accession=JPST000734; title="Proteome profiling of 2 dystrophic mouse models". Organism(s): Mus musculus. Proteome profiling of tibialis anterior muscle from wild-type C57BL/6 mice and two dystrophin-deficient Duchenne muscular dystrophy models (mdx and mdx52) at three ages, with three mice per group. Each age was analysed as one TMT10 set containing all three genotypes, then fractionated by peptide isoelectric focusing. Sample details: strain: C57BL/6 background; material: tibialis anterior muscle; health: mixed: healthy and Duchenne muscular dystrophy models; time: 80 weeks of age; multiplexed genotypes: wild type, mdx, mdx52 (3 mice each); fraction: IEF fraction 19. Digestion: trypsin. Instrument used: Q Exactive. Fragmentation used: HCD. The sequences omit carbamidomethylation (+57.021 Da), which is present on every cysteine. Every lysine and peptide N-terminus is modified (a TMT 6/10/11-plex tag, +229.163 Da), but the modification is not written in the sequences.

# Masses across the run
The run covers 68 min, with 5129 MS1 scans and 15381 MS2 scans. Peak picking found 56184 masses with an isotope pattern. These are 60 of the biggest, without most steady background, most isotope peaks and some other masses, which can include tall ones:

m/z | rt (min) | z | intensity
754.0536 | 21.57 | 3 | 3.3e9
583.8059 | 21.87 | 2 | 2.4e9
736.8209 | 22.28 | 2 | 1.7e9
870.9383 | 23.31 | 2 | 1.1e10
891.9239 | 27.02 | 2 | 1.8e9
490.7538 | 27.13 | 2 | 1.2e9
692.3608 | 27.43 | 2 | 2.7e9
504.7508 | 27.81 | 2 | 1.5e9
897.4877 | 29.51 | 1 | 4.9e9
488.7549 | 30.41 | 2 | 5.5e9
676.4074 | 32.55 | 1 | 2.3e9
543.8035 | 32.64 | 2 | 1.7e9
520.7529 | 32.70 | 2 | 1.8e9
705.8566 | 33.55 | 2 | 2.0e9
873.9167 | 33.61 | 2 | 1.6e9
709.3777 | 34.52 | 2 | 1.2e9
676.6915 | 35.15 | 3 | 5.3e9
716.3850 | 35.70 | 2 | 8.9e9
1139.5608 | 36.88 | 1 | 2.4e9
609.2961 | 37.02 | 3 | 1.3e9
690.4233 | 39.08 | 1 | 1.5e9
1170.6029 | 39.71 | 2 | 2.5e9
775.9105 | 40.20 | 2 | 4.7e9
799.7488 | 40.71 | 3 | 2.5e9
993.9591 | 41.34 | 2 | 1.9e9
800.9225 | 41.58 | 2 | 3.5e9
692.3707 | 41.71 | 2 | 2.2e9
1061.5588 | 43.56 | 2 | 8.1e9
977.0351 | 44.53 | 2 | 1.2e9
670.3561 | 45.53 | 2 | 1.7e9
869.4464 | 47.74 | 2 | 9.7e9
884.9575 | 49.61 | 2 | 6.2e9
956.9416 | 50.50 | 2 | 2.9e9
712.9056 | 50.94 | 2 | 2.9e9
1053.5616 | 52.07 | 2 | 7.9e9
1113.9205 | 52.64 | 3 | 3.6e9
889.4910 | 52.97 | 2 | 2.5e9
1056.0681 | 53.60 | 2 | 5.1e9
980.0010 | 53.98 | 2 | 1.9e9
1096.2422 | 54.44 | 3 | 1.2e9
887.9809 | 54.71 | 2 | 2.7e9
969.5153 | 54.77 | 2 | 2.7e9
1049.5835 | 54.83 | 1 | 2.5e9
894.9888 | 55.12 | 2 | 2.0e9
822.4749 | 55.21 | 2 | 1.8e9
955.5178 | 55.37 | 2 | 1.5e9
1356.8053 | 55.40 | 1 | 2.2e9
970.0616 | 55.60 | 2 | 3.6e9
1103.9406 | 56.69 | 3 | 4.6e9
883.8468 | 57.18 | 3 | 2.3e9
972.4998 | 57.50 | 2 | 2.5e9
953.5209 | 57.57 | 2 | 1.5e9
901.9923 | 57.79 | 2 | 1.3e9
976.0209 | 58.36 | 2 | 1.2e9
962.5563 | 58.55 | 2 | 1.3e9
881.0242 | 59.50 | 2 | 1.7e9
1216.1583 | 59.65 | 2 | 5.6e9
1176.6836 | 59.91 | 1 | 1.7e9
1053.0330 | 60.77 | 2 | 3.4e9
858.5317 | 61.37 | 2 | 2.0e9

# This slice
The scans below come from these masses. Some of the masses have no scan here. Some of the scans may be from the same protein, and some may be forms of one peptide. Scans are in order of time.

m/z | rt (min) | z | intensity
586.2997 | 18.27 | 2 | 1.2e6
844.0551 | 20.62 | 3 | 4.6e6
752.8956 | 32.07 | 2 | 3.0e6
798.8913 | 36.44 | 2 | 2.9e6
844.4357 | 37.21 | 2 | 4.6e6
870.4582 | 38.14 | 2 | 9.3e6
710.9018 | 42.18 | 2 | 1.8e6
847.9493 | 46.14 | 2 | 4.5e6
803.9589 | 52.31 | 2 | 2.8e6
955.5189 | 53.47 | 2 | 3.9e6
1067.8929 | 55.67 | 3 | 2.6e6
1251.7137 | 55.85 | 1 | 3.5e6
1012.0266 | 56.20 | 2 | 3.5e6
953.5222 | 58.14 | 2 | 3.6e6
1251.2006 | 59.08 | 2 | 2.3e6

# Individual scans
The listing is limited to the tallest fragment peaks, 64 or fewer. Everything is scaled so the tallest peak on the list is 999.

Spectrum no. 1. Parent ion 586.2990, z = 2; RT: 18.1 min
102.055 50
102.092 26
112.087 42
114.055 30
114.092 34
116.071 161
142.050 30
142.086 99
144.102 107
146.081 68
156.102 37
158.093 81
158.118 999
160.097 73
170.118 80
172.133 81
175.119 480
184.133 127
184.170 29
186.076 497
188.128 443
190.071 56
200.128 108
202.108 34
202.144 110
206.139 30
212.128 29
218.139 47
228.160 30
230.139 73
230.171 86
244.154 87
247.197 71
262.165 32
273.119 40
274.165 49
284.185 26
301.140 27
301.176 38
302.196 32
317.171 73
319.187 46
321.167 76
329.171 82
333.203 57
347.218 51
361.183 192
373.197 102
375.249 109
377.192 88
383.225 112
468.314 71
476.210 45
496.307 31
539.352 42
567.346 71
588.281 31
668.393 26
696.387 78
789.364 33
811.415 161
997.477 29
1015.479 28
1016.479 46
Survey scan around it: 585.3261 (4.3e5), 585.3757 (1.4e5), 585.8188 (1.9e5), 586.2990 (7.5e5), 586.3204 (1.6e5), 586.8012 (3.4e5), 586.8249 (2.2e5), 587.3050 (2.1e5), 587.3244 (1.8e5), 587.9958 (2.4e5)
Explained peaks: y(1)+ 175.12 | y(3)+ 361.18 | y(4)+ 476.21 | b(1)+ 383.23 | b(2)+ 496.31 | b(3)+ 567.35 | b(4)+ 696.39 | b(5)+ 811.42 | b(7)+ 997.48 | y(1)-NH3+ 158.09 | y(2)-NH3+ 273.12 | a(2)+ 468.31 | a(3)+ 539.35 | a(4)+ 668.39 | Imm-E 102.06 | Imm-R-NH3 112.09 | tag ion 230.17
Sequences that fit:
#1 H[Oxidation]IAEDADR, 90%

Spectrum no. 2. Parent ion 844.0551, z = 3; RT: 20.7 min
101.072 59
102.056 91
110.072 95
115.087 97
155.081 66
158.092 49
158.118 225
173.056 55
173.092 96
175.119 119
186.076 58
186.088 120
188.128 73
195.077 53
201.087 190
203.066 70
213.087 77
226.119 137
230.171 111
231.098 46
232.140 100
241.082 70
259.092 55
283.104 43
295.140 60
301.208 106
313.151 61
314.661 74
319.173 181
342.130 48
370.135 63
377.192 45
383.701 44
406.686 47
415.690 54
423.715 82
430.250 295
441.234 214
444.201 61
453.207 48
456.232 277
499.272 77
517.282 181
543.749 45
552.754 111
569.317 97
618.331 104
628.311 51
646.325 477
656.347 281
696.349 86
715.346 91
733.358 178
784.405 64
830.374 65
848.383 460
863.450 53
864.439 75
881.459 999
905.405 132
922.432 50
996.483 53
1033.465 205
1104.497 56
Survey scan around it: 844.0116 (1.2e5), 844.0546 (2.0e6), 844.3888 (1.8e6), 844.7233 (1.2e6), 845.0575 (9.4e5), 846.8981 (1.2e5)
Explained peaks: y(1)+ 175.12 | y(2)+ 232.14 | y(3)+ 319.17 | y(4)+ 456.23 | y(5)+ 569.32 | y(6)+ 656.35 | y(7)+ 784.41 | y(8)+ 881.46 | y(8)++ 441.23 | y(9)+ 996.48 | b(1)+ 301.21 | b(2)+ 430.25 | b(3)+ 517.28 | b(4)+ 646.33 | b(5)+ 733.36 | b(6)+ 848.38 | b(7)+ 905.41 | b(8)+ 1033.47 | b(9)+ 1104.50 | y(1)-NH3+ 158.09 | y(7)-H2O++ 383.70 | y(8)-H2O+ 863.45 | y(8)-NH3+ 864.44 | b(3)-H2O+ 499.27 | b(4)-H2O+ 628.31 | b(5)-H2O+ 715.35 | b(6)-H2O+ 830.37 | a(4)+ 618.33 | internal-TA-H2O 155.08 | internal-DG 173.06 | internal-TA 173.09 | internal-GQ 186.09 | internal-AE 201.09 | internal-SD 203.07 | internal-DP 213.09 | internal-PQ 226.12 | internal-ET 231.10 | internal-EE-H2O 241.08 | internal-EE 259.09 | internal-PQS-H2O 295.14 | internal-PQS 313.15 | Imm-Q 101.07 | Imm-E 102.06 | Imm-H 110.07 | tag ion 230.17
Sequences that fit:
#1 AESESDGQAEETADPQSLHSGR, 99%

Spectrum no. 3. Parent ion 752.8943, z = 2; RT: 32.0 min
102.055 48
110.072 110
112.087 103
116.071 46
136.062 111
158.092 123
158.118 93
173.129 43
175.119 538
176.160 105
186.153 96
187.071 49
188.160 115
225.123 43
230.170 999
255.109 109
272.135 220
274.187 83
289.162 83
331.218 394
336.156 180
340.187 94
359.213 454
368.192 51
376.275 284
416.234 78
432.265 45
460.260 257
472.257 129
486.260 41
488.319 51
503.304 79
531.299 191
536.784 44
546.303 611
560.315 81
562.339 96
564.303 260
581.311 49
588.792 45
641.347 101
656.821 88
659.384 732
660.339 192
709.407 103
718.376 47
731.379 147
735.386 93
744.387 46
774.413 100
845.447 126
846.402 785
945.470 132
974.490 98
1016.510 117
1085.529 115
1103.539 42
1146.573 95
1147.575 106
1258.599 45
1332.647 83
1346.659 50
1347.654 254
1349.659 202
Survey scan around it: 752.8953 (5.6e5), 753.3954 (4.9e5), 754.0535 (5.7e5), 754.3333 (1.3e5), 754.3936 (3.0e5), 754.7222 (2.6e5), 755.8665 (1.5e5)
Explained peaks: y(1)+ 175.12 | y(2)+ 289.16 | y(5)+ 560.32 | y(6)+ 659.38 | y(7)+ 774.41 | y(8)+ 845.45 | y(9)+ 974.49 | y(11)+ 1146.57 | b(1)+ 359.21 | b(2)+ 460.26 | b(3)+ 531.30 | b(4)+ 660.34 | b(5)+ 731.38 | b(6)+ 846.40 | b(7)+ 945.47 | b(8)+ 1016.51 | b(9)+ 1103.54 | y(1)-NH3+ 158.09 | y(2)-NH3+ 272.14 | b(9)-H2O+ 1085.53 | a(1)+ 331.22 | a(2)+ 432.27 | a(3)+ 503.30 | precursor-NH3++ 744.39 | internal-AD 187.07 | Imm-E 102.06 | Imm-R-NH3 112.09 | tag ion 230.17 | y(11)+ isotope 1147.58
Sequences that fit:
#1 ETAEADVASLNR, 99%

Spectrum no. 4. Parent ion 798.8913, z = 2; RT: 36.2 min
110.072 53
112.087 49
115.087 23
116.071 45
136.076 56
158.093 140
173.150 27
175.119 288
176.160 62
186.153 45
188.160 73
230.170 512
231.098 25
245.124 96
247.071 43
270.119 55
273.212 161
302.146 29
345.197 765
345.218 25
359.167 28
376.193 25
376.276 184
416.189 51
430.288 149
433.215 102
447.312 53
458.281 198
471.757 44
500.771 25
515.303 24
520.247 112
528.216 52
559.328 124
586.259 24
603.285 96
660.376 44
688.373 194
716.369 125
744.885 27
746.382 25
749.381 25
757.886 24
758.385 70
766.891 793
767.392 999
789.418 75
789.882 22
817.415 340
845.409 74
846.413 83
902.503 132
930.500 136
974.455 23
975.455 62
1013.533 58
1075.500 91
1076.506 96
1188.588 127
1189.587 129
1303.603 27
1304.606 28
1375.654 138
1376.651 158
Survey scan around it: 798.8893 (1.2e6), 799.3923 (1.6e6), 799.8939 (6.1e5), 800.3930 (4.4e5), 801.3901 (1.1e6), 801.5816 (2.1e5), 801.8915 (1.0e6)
Explained peaks: y(1)+ 175.12 | y(4)+ 376.19 | y(5)+ 433.22 | y(6)+ 520.25 | b(1)+ 345.20 | b(2)+ 458.28 | b(3)+ 559.33 | b(4)+ 688.37 | b(5)+ 817.42 | b(6)+ 930.50 | y(1)-NH3+ 158.09 | y(2)-NH3+ 245.12 | y(3)-NH3+ 302.15 | y(4)-NH3+ 359.17 | y(5)-NH3+ 416.19 | y(7)-CH4SO+ 603.29 | y(8)-CH4SO+ 716.37 | y(9)-CH4SO+ 845.41 | y(10)-CH4SO+ 974.46 | y(11)-CH4SO+ 1075.50 | y(12)-CH4SO+ 1188.59 | b(7)-CH4SO+ 1013.53 | a(2)+ 430.29 | a(4)+ 660.38 | a(5)+ 789.42 | a(6)+ 902.50 | precursor-CH4SO++ 766.89 | precursor-H2O++ 789.88 | Imm-R-NH3 112.09 | tag ion 230.17 | precursor-CH4SO++ isotope 767.39 | y(11)-CH4SO+ isotope 1076.51 | y(12)-CH4SO+ isotope 1189.59
Sequences that fit:
#1 DITEEIM[Oxidation]SGGGSR, 99%

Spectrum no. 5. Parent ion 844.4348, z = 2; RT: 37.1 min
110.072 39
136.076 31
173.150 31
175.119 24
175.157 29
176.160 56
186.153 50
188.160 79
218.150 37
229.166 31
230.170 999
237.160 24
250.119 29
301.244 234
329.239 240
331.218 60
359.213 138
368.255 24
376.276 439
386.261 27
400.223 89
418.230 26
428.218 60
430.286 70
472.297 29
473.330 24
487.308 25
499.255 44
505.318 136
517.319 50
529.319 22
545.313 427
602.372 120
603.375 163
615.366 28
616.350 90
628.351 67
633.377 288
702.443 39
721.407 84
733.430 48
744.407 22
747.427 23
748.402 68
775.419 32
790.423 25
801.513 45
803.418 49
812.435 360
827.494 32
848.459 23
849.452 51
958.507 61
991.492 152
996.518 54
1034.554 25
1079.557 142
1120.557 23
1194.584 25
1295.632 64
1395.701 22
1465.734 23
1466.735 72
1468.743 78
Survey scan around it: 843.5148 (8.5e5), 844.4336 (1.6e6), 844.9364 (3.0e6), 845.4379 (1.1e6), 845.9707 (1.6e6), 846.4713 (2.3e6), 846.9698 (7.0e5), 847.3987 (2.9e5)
Explained peaks: y(1)+ 376.28 | y(2)+ 505.32 | y(3)+ 633.38 | y(4)+ 748.40 | y(5)+ 849.45 | y(6)+ 996.52 | b(1)+ 329.24 | b(2)+ 430.29 | b(3)+ 545.31 | y(2)-H2O+ 487.31 | y(3)-H2O+ 615.37 | y(3)-NH3+ 616.35 | y(7)-CH4SO+ 1079.56 | y(8)-CH4SO+ 1194.58 | y(9)-CH4SO+ 1295.63 | b(4)-CH4SO+ 628.35 | b(5)-CH4SO+ 775.42 | b(7)-CH4SO+ 991.49 | a(1)+ 301.24 | a(3)+ 517.32 | precursor-CH4SO++ 812.44 | tag ion 230.17
Sequences that fit:
#1 VTDM[Oxidation]FTDQEK, 99%

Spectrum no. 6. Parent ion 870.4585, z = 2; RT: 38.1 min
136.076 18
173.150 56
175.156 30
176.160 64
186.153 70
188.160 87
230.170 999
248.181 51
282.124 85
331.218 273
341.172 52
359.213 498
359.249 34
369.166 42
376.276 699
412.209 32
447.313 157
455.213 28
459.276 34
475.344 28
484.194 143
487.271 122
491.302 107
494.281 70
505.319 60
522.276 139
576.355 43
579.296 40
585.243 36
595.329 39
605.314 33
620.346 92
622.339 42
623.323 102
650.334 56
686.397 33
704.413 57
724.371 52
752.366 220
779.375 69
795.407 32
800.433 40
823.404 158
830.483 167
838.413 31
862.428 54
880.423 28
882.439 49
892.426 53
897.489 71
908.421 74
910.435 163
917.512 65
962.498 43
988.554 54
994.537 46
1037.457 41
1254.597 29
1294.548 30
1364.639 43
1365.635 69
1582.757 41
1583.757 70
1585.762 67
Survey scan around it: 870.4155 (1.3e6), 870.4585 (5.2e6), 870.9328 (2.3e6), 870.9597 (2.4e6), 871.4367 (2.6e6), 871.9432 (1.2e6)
Explained peaks: y(1)+ 376.28 | y(2)+ 491.30 | y(3)+ 620.35 | y(5)+ 830.48 | y(6)+ 917.51 | y(7)+ 988.55 | b(1)+ 359.21 | b(2)+ 522.28 | b(3)+ 623.32 | b(4)+ 752.37 | b(5)+ 823.40 | b(6)+ 910.44 | b(10)+ 1364.64 | y(1)-NH3+ 359.25 | b(3)-H2O+ 605.31 | b(6)-H2O+ 892.43 | a(1)+ 331.22 | a(2)+ 494.28 | a(3)+ 595.33 | a(4)+ 724.37 | a(5)+ 795.41 | a(6)+ 882.44 | internal-PLED 455.21 | Imm-Y 136.08 | tag ion 230.17 | b(10)+ isotope 1365.64
Sequences that fit:
#1 EYTEASPLEDK, 99%

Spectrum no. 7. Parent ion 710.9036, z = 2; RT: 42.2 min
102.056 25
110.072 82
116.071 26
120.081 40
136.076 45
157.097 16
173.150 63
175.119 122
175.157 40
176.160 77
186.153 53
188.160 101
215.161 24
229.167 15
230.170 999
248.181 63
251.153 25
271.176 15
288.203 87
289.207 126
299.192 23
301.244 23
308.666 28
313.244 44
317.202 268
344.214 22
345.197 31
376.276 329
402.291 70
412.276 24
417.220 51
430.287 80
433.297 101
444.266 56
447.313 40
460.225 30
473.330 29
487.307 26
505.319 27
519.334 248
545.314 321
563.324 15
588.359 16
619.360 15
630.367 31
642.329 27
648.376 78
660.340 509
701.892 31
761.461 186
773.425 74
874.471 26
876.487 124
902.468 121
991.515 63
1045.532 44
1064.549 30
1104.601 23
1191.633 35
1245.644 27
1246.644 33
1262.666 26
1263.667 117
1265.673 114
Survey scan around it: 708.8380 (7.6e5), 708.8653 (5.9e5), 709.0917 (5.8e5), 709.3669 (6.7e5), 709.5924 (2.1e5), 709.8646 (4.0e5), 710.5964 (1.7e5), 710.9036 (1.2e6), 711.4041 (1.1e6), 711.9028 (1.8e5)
Explained peaks: y(1)+ 376.28 | y(2)+ 519.33 | y(3)+ 648.38 | y(4)+ 761.46 | y(5)+ 876.49 | y(6)+ 991.52 | y(7)+ 1104.60 | b(1)+ 317.20 | b(2)+ 430.29 | b(3)+ 545.31 | b(4)+ 660.34 | b(5)+ 773.43 | b(6)+ 902.47 | b(7)+ 1045.53 | y(3)-H2O+ 630.37 | b(2)-H2O+ 412.28 | b(4)-H2O+ 642.33 | a(1)+ 289.21 | a(2)+ 402.29 | a(6)+ 874.47 | precursor-H2O++ 701.89 | Imm-E 102.06 | tag ion 230.17
Sequences that fit:
#1 SIDDLEE[Methyl]K, 85%
#2 none of these, 15%

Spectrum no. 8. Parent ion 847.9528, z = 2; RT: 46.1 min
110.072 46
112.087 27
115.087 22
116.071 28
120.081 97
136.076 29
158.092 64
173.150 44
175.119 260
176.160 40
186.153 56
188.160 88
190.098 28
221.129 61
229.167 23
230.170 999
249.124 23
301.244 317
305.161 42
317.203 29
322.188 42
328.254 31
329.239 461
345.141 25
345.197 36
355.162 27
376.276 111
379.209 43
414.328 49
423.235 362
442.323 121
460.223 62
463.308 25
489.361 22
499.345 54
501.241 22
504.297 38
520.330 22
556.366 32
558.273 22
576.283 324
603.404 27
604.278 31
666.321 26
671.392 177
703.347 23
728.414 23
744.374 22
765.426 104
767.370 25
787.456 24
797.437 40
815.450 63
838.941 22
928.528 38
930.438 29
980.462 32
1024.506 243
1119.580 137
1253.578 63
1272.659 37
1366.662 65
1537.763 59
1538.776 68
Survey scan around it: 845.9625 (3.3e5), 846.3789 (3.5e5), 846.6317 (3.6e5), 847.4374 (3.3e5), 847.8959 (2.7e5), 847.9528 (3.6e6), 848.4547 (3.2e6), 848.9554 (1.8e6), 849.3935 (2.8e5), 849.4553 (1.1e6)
Explained peaks: y(1)+ 175.12 | y(2)+ 322.19 | y(3)+ 423.24 | y(6)+ 666.32 | y(7)+ 767.37 | y(10)+ 1024.51 | y(13)+ 1253.58 | y(14)+ 1366.66 | b(1)+ 329.24 | b(2)+ 442.32 | b(3)+ 499.35 | b(4)+ 556.37 | b(5)+ 671.39 | b(6)+ 728.41 | b(7)+ 815.45 | b(8)+ 928.53 | b(12)+ 1272.66 | y(1)-NH3+ 158.09 | y(2)-NH3+ 305.16 | b(7)-H2O+ 797.44 | a(1)+ 301.24 | a(2)+ 414.33 | a(7)+ 787.46 | precursor-H2O++ 838.94 | internal-TF-CO 221.13 | internal-TF 249.12 | internal-TGAD 345.14 | Imm-R-NH3 112.09 | Imm-F 120.08 | tag ion 230.17
Sequences that fit:
#1 VIGGDGSLTGADTFR, 99%

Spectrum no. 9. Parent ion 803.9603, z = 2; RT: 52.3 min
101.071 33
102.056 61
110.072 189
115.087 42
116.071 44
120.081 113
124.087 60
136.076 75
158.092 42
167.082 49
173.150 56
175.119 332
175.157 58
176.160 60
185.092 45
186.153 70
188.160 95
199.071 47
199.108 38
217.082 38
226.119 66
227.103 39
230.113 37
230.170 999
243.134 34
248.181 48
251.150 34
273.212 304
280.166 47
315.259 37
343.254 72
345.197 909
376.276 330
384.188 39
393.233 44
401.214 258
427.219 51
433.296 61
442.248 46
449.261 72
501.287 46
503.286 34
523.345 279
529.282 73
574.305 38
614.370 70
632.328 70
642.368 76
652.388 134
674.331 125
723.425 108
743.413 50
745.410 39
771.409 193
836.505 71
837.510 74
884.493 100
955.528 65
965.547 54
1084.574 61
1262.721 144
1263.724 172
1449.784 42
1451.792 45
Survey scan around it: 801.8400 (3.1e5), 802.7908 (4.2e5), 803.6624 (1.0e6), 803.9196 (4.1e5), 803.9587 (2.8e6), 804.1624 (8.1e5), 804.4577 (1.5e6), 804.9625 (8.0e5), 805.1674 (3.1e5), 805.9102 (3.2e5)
Explained peaks: y(1)+ 376.28 | y(2)+ 523.35 | y(3)+ 652.39 | y(4)+ 723.43 | y(5)+ 836.51 | y(6)+ 965.55 | y(9)+ 1262.72 | b(1)+ 345.20 | b(2)+ 442.25 | b(3)+ 529.28 | b(4)+ 642.37 | b(5)+ 771.41 | b(6)+ 884.49 | b(7)+ 955.53 | b(8)+ 1084.57 | a(3)+ 501.29 | a(4)+ 614.37 | a(5)+ 743.41 | internal-PSLE 427.22 | Imm-E 102.06 | Imm-F 120.08 | tag ion 230.17 | y(5)+ isotope 837.51 | y(9)+ isotope 1263.72
Sequences that fit:
#1 DPSLELAEFK, 99%

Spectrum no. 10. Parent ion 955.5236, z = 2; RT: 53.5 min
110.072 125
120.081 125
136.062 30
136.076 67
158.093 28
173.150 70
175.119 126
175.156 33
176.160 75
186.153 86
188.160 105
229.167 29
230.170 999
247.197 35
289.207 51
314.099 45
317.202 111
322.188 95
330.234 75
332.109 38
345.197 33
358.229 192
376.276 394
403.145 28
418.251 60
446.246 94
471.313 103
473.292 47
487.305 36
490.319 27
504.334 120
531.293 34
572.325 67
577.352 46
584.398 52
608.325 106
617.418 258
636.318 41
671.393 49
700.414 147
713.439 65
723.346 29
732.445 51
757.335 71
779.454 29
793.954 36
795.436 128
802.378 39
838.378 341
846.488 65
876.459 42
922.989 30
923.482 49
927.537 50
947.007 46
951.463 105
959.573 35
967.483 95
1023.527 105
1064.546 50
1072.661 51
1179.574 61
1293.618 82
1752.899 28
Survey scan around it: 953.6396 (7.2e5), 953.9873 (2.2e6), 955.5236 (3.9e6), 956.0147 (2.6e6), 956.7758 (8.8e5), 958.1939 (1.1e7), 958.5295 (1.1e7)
Explained peaks: y(1)+ 376.28 | y(2)+ 504.33 | y(3)+ 617.42 | y(4)+ 732.45 | y(5)+ 846.49 | y(6)+ 959.57 | y(7)+ 1072.66 | b(1)+ 317.20 | b(2)+ 446.25 | b(3)+ 636.32 | b(4)+ 723.35 | b(5)+ 838.38 | b(6)+ 951.46 | b(7)+ 1064.55 | b(9)+ 1293.62 | y(2)-NH3+ 487.31 | a(1)+ 289.21 | a(2)+ 418.25 | a(3)+ 608.33 | precursor-NH3++ 947.01 | tag ion 230.17
Sequences that fit:
#1 SEW[Trp->Kynurenin]SDLLNDLQK, 90%

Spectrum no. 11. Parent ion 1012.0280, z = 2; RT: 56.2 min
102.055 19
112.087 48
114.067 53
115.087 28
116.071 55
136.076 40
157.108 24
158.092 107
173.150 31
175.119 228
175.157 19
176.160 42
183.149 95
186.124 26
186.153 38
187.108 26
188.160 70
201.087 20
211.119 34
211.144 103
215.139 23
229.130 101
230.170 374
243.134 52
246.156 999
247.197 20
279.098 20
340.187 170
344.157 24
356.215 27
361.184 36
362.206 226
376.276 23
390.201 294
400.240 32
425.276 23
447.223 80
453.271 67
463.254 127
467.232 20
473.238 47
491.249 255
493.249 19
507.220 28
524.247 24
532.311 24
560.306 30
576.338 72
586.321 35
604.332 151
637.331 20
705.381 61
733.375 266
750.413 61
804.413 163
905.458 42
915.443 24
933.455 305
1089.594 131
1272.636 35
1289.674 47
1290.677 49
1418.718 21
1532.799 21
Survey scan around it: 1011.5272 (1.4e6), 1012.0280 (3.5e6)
Explained peaks: y(1)+ 175.12 | y(2)+ 246.16 | y(3)+ 361.18 | y(4)+ 524.25 | y(5)+ 637.33 | y(6)+ 750.41 | y(9)+ 1089.59 | y(11)+ 1289.67 | y(12)+ 1418.72 | b(1)+ 390.20 | b(2)+ 491.25 | b(3)+ 604.33 | b(4)+ 733.38 | b(5)+ 804.41 | b(6)+ 933.46 | b(9)+ 1272.64 | y(1)-H2O+ 157.11 | y(1)-NH3+ 158.09 | y(2)-NH3+ 229.13 | y(3)-NH3+ 344.16 | y(4)-NH3+ 507.22 | b(2)-H2O+ 473.24 | b(3)-H2O+ 586.32 | b(6)-H2O+ 915.44 | a(1)+ 362.21 | a(2)+ 463.25 | a(3)+ 576.34 | a(4)+ 705.38 | a(6)+ 905.46 | internal-PL-CO 183.15 | internal-EA 201.09 | internal-PL 211.14 | internal-TI 215.14 | internal-IE 243.13 | internal-YD 279.10 | internal-EPL 340.19 | internal-LEI 356.22 | internal-PLEI 453.27 | Imm-E 102.06 | Imm-R-NH3 112.09 | Imm-Y 136.08 | tag ion 230.17 | y(11)+ isotope 1290.68
Sequences that fit:
#1 CTIEAEPLEIIYDAR with an M+1 precursor, 99%

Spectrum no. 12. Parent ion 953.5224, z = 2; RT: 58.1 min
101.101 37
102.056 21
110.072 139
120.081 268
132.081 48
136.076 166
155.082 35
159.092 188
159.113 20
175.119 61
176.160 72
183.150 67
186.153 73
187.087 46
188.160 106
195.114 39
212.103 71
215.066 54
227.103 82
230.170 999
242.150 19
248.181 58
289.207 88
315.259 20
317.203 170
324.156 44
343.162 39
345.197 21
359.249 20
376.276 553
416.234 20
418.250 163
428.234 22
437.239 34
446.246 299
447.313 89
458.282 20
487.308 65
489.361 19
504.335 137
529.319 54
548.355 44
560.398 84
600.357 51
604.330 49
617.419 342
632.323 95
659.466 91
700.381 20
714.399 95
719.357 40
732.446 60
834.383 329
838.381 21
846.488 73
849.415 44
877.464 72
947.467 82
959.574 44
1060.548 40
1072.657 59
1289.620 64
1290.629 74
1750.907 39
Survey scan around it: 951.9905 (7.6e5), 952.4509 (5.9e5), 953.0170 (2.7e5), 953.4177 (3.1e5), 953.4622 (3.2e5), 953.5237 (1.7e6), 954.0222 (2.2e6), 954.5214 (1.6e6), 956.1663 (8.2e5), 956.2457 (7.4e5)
Against scan 10, the neutral mass is about 4.00 Da lighter. Shared peaks include that scan's b(2)+, y(1)+, y(2)+, y(3)+, y(4)+, y(5)+, y(6)+ and y(7)+. Moved by the same mass: scan 10's b(3)+ to 632.32, b(4)+ to 719.36, b(5)+ to 834.38, b(6)+ to 947.47, b(7)+ to 1060.55.
Explained peaks: y(1)+ 376.28 | y(2)+ 504.34 | y(3)+ 617.42 | y(4)+ 732.45 | y(5)+ 846.49 | y(6)+ 959.57 | y(7)+ 1072.66 | b(1)+ 317.20 | b(2)+ 446.25 | b(3)+ 632.32 | b(4)+ 719.36 | b(5)+ 834.38 | b(6)+ 947.47 | b(7)+ 1060.55 | b(9)+ 1289.62 | y(1)-NH3+ 359.25 | y(2)-NH3+ 487.31 | b(2)-H2O+ 428.23 | a(1)+ 289.21 | a(2)+ 418.25 | a(3)+ 604.33 | internal-LQ 242.15 | internal-LND 343.16 | Imm-E 102.06 | Imm-W 159.09 | tag ion 230.17 | b(9)+ isotope 1290.63
Sequences that fit:
#1 SEWSDLLNDLQK, 99%

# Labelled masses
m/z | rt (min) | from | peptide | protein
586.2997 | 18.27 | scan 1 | H[Oxidation]IAEDADR | Tpm1
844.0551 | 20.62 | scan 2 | AESESDGQAEETADPQSLHSGR | Eif4g3
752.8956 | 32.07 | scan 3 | ETAEADVASLNR | a variant or close relative of Tpm1
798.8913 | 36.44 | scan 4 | DITEEIM[Oxidation]SGGGSR | Eif4g3
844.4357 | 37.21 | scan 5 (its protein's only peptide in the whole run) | VTDM[Oxidation]FTDQEK | Ccdc90b (rests on one peptide)
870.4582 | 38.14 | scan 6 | EYTEASPLEDK | Vps13a
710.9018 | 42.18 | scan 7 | SIDDLEE[Methyl]K | a variant or close relative of Tpm1
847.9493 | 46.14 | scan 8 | VIGGDGSLTGADTFR | Pfkm
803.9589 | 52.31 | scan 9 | DPSLELAEFK | Vps13a
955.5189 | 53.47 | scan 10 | SEW[Trp->Kynurenin]SDLLNDLQK | Pfkm
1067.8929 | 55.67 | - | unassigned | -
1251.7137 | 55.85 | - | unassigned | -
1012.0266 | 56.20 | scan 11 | CTIEAEPLEIIYDAR with an M+1 precursor | Vps13a
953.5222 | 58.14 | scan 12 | SEWSDLLNDLQK | Pfkm
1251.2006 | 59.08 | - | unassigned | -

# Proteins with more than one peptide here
- Scans 1, 3 and 7: 3 peptides of Tropomyosin alpha-1 chain (Tpm1, P58771) or of its close relatives.
- Scans 2 and 4: 2 peptides of Eukaryotic translation initiation factor 4 gamma 3 (Eif4g3, Q80XI3). These scans cover residues 153-165 and 468-489 of its 1579 residues.
- Scans 6, 9 and 11: 3 peptides of Intermembrane lipid transfer protein VPS13A (Vps13a, Q5H8C4). These scans cover residues 580-594, 1416-1425 and 2576-2586 of its 3166 residues.
- Scans 8, 10 and 12: 2 peptides of ATP-dependent 6-phosphofructokinase, muscle type (Pfkm, P47857). These scans cover residues 115-141 of its 780 residues.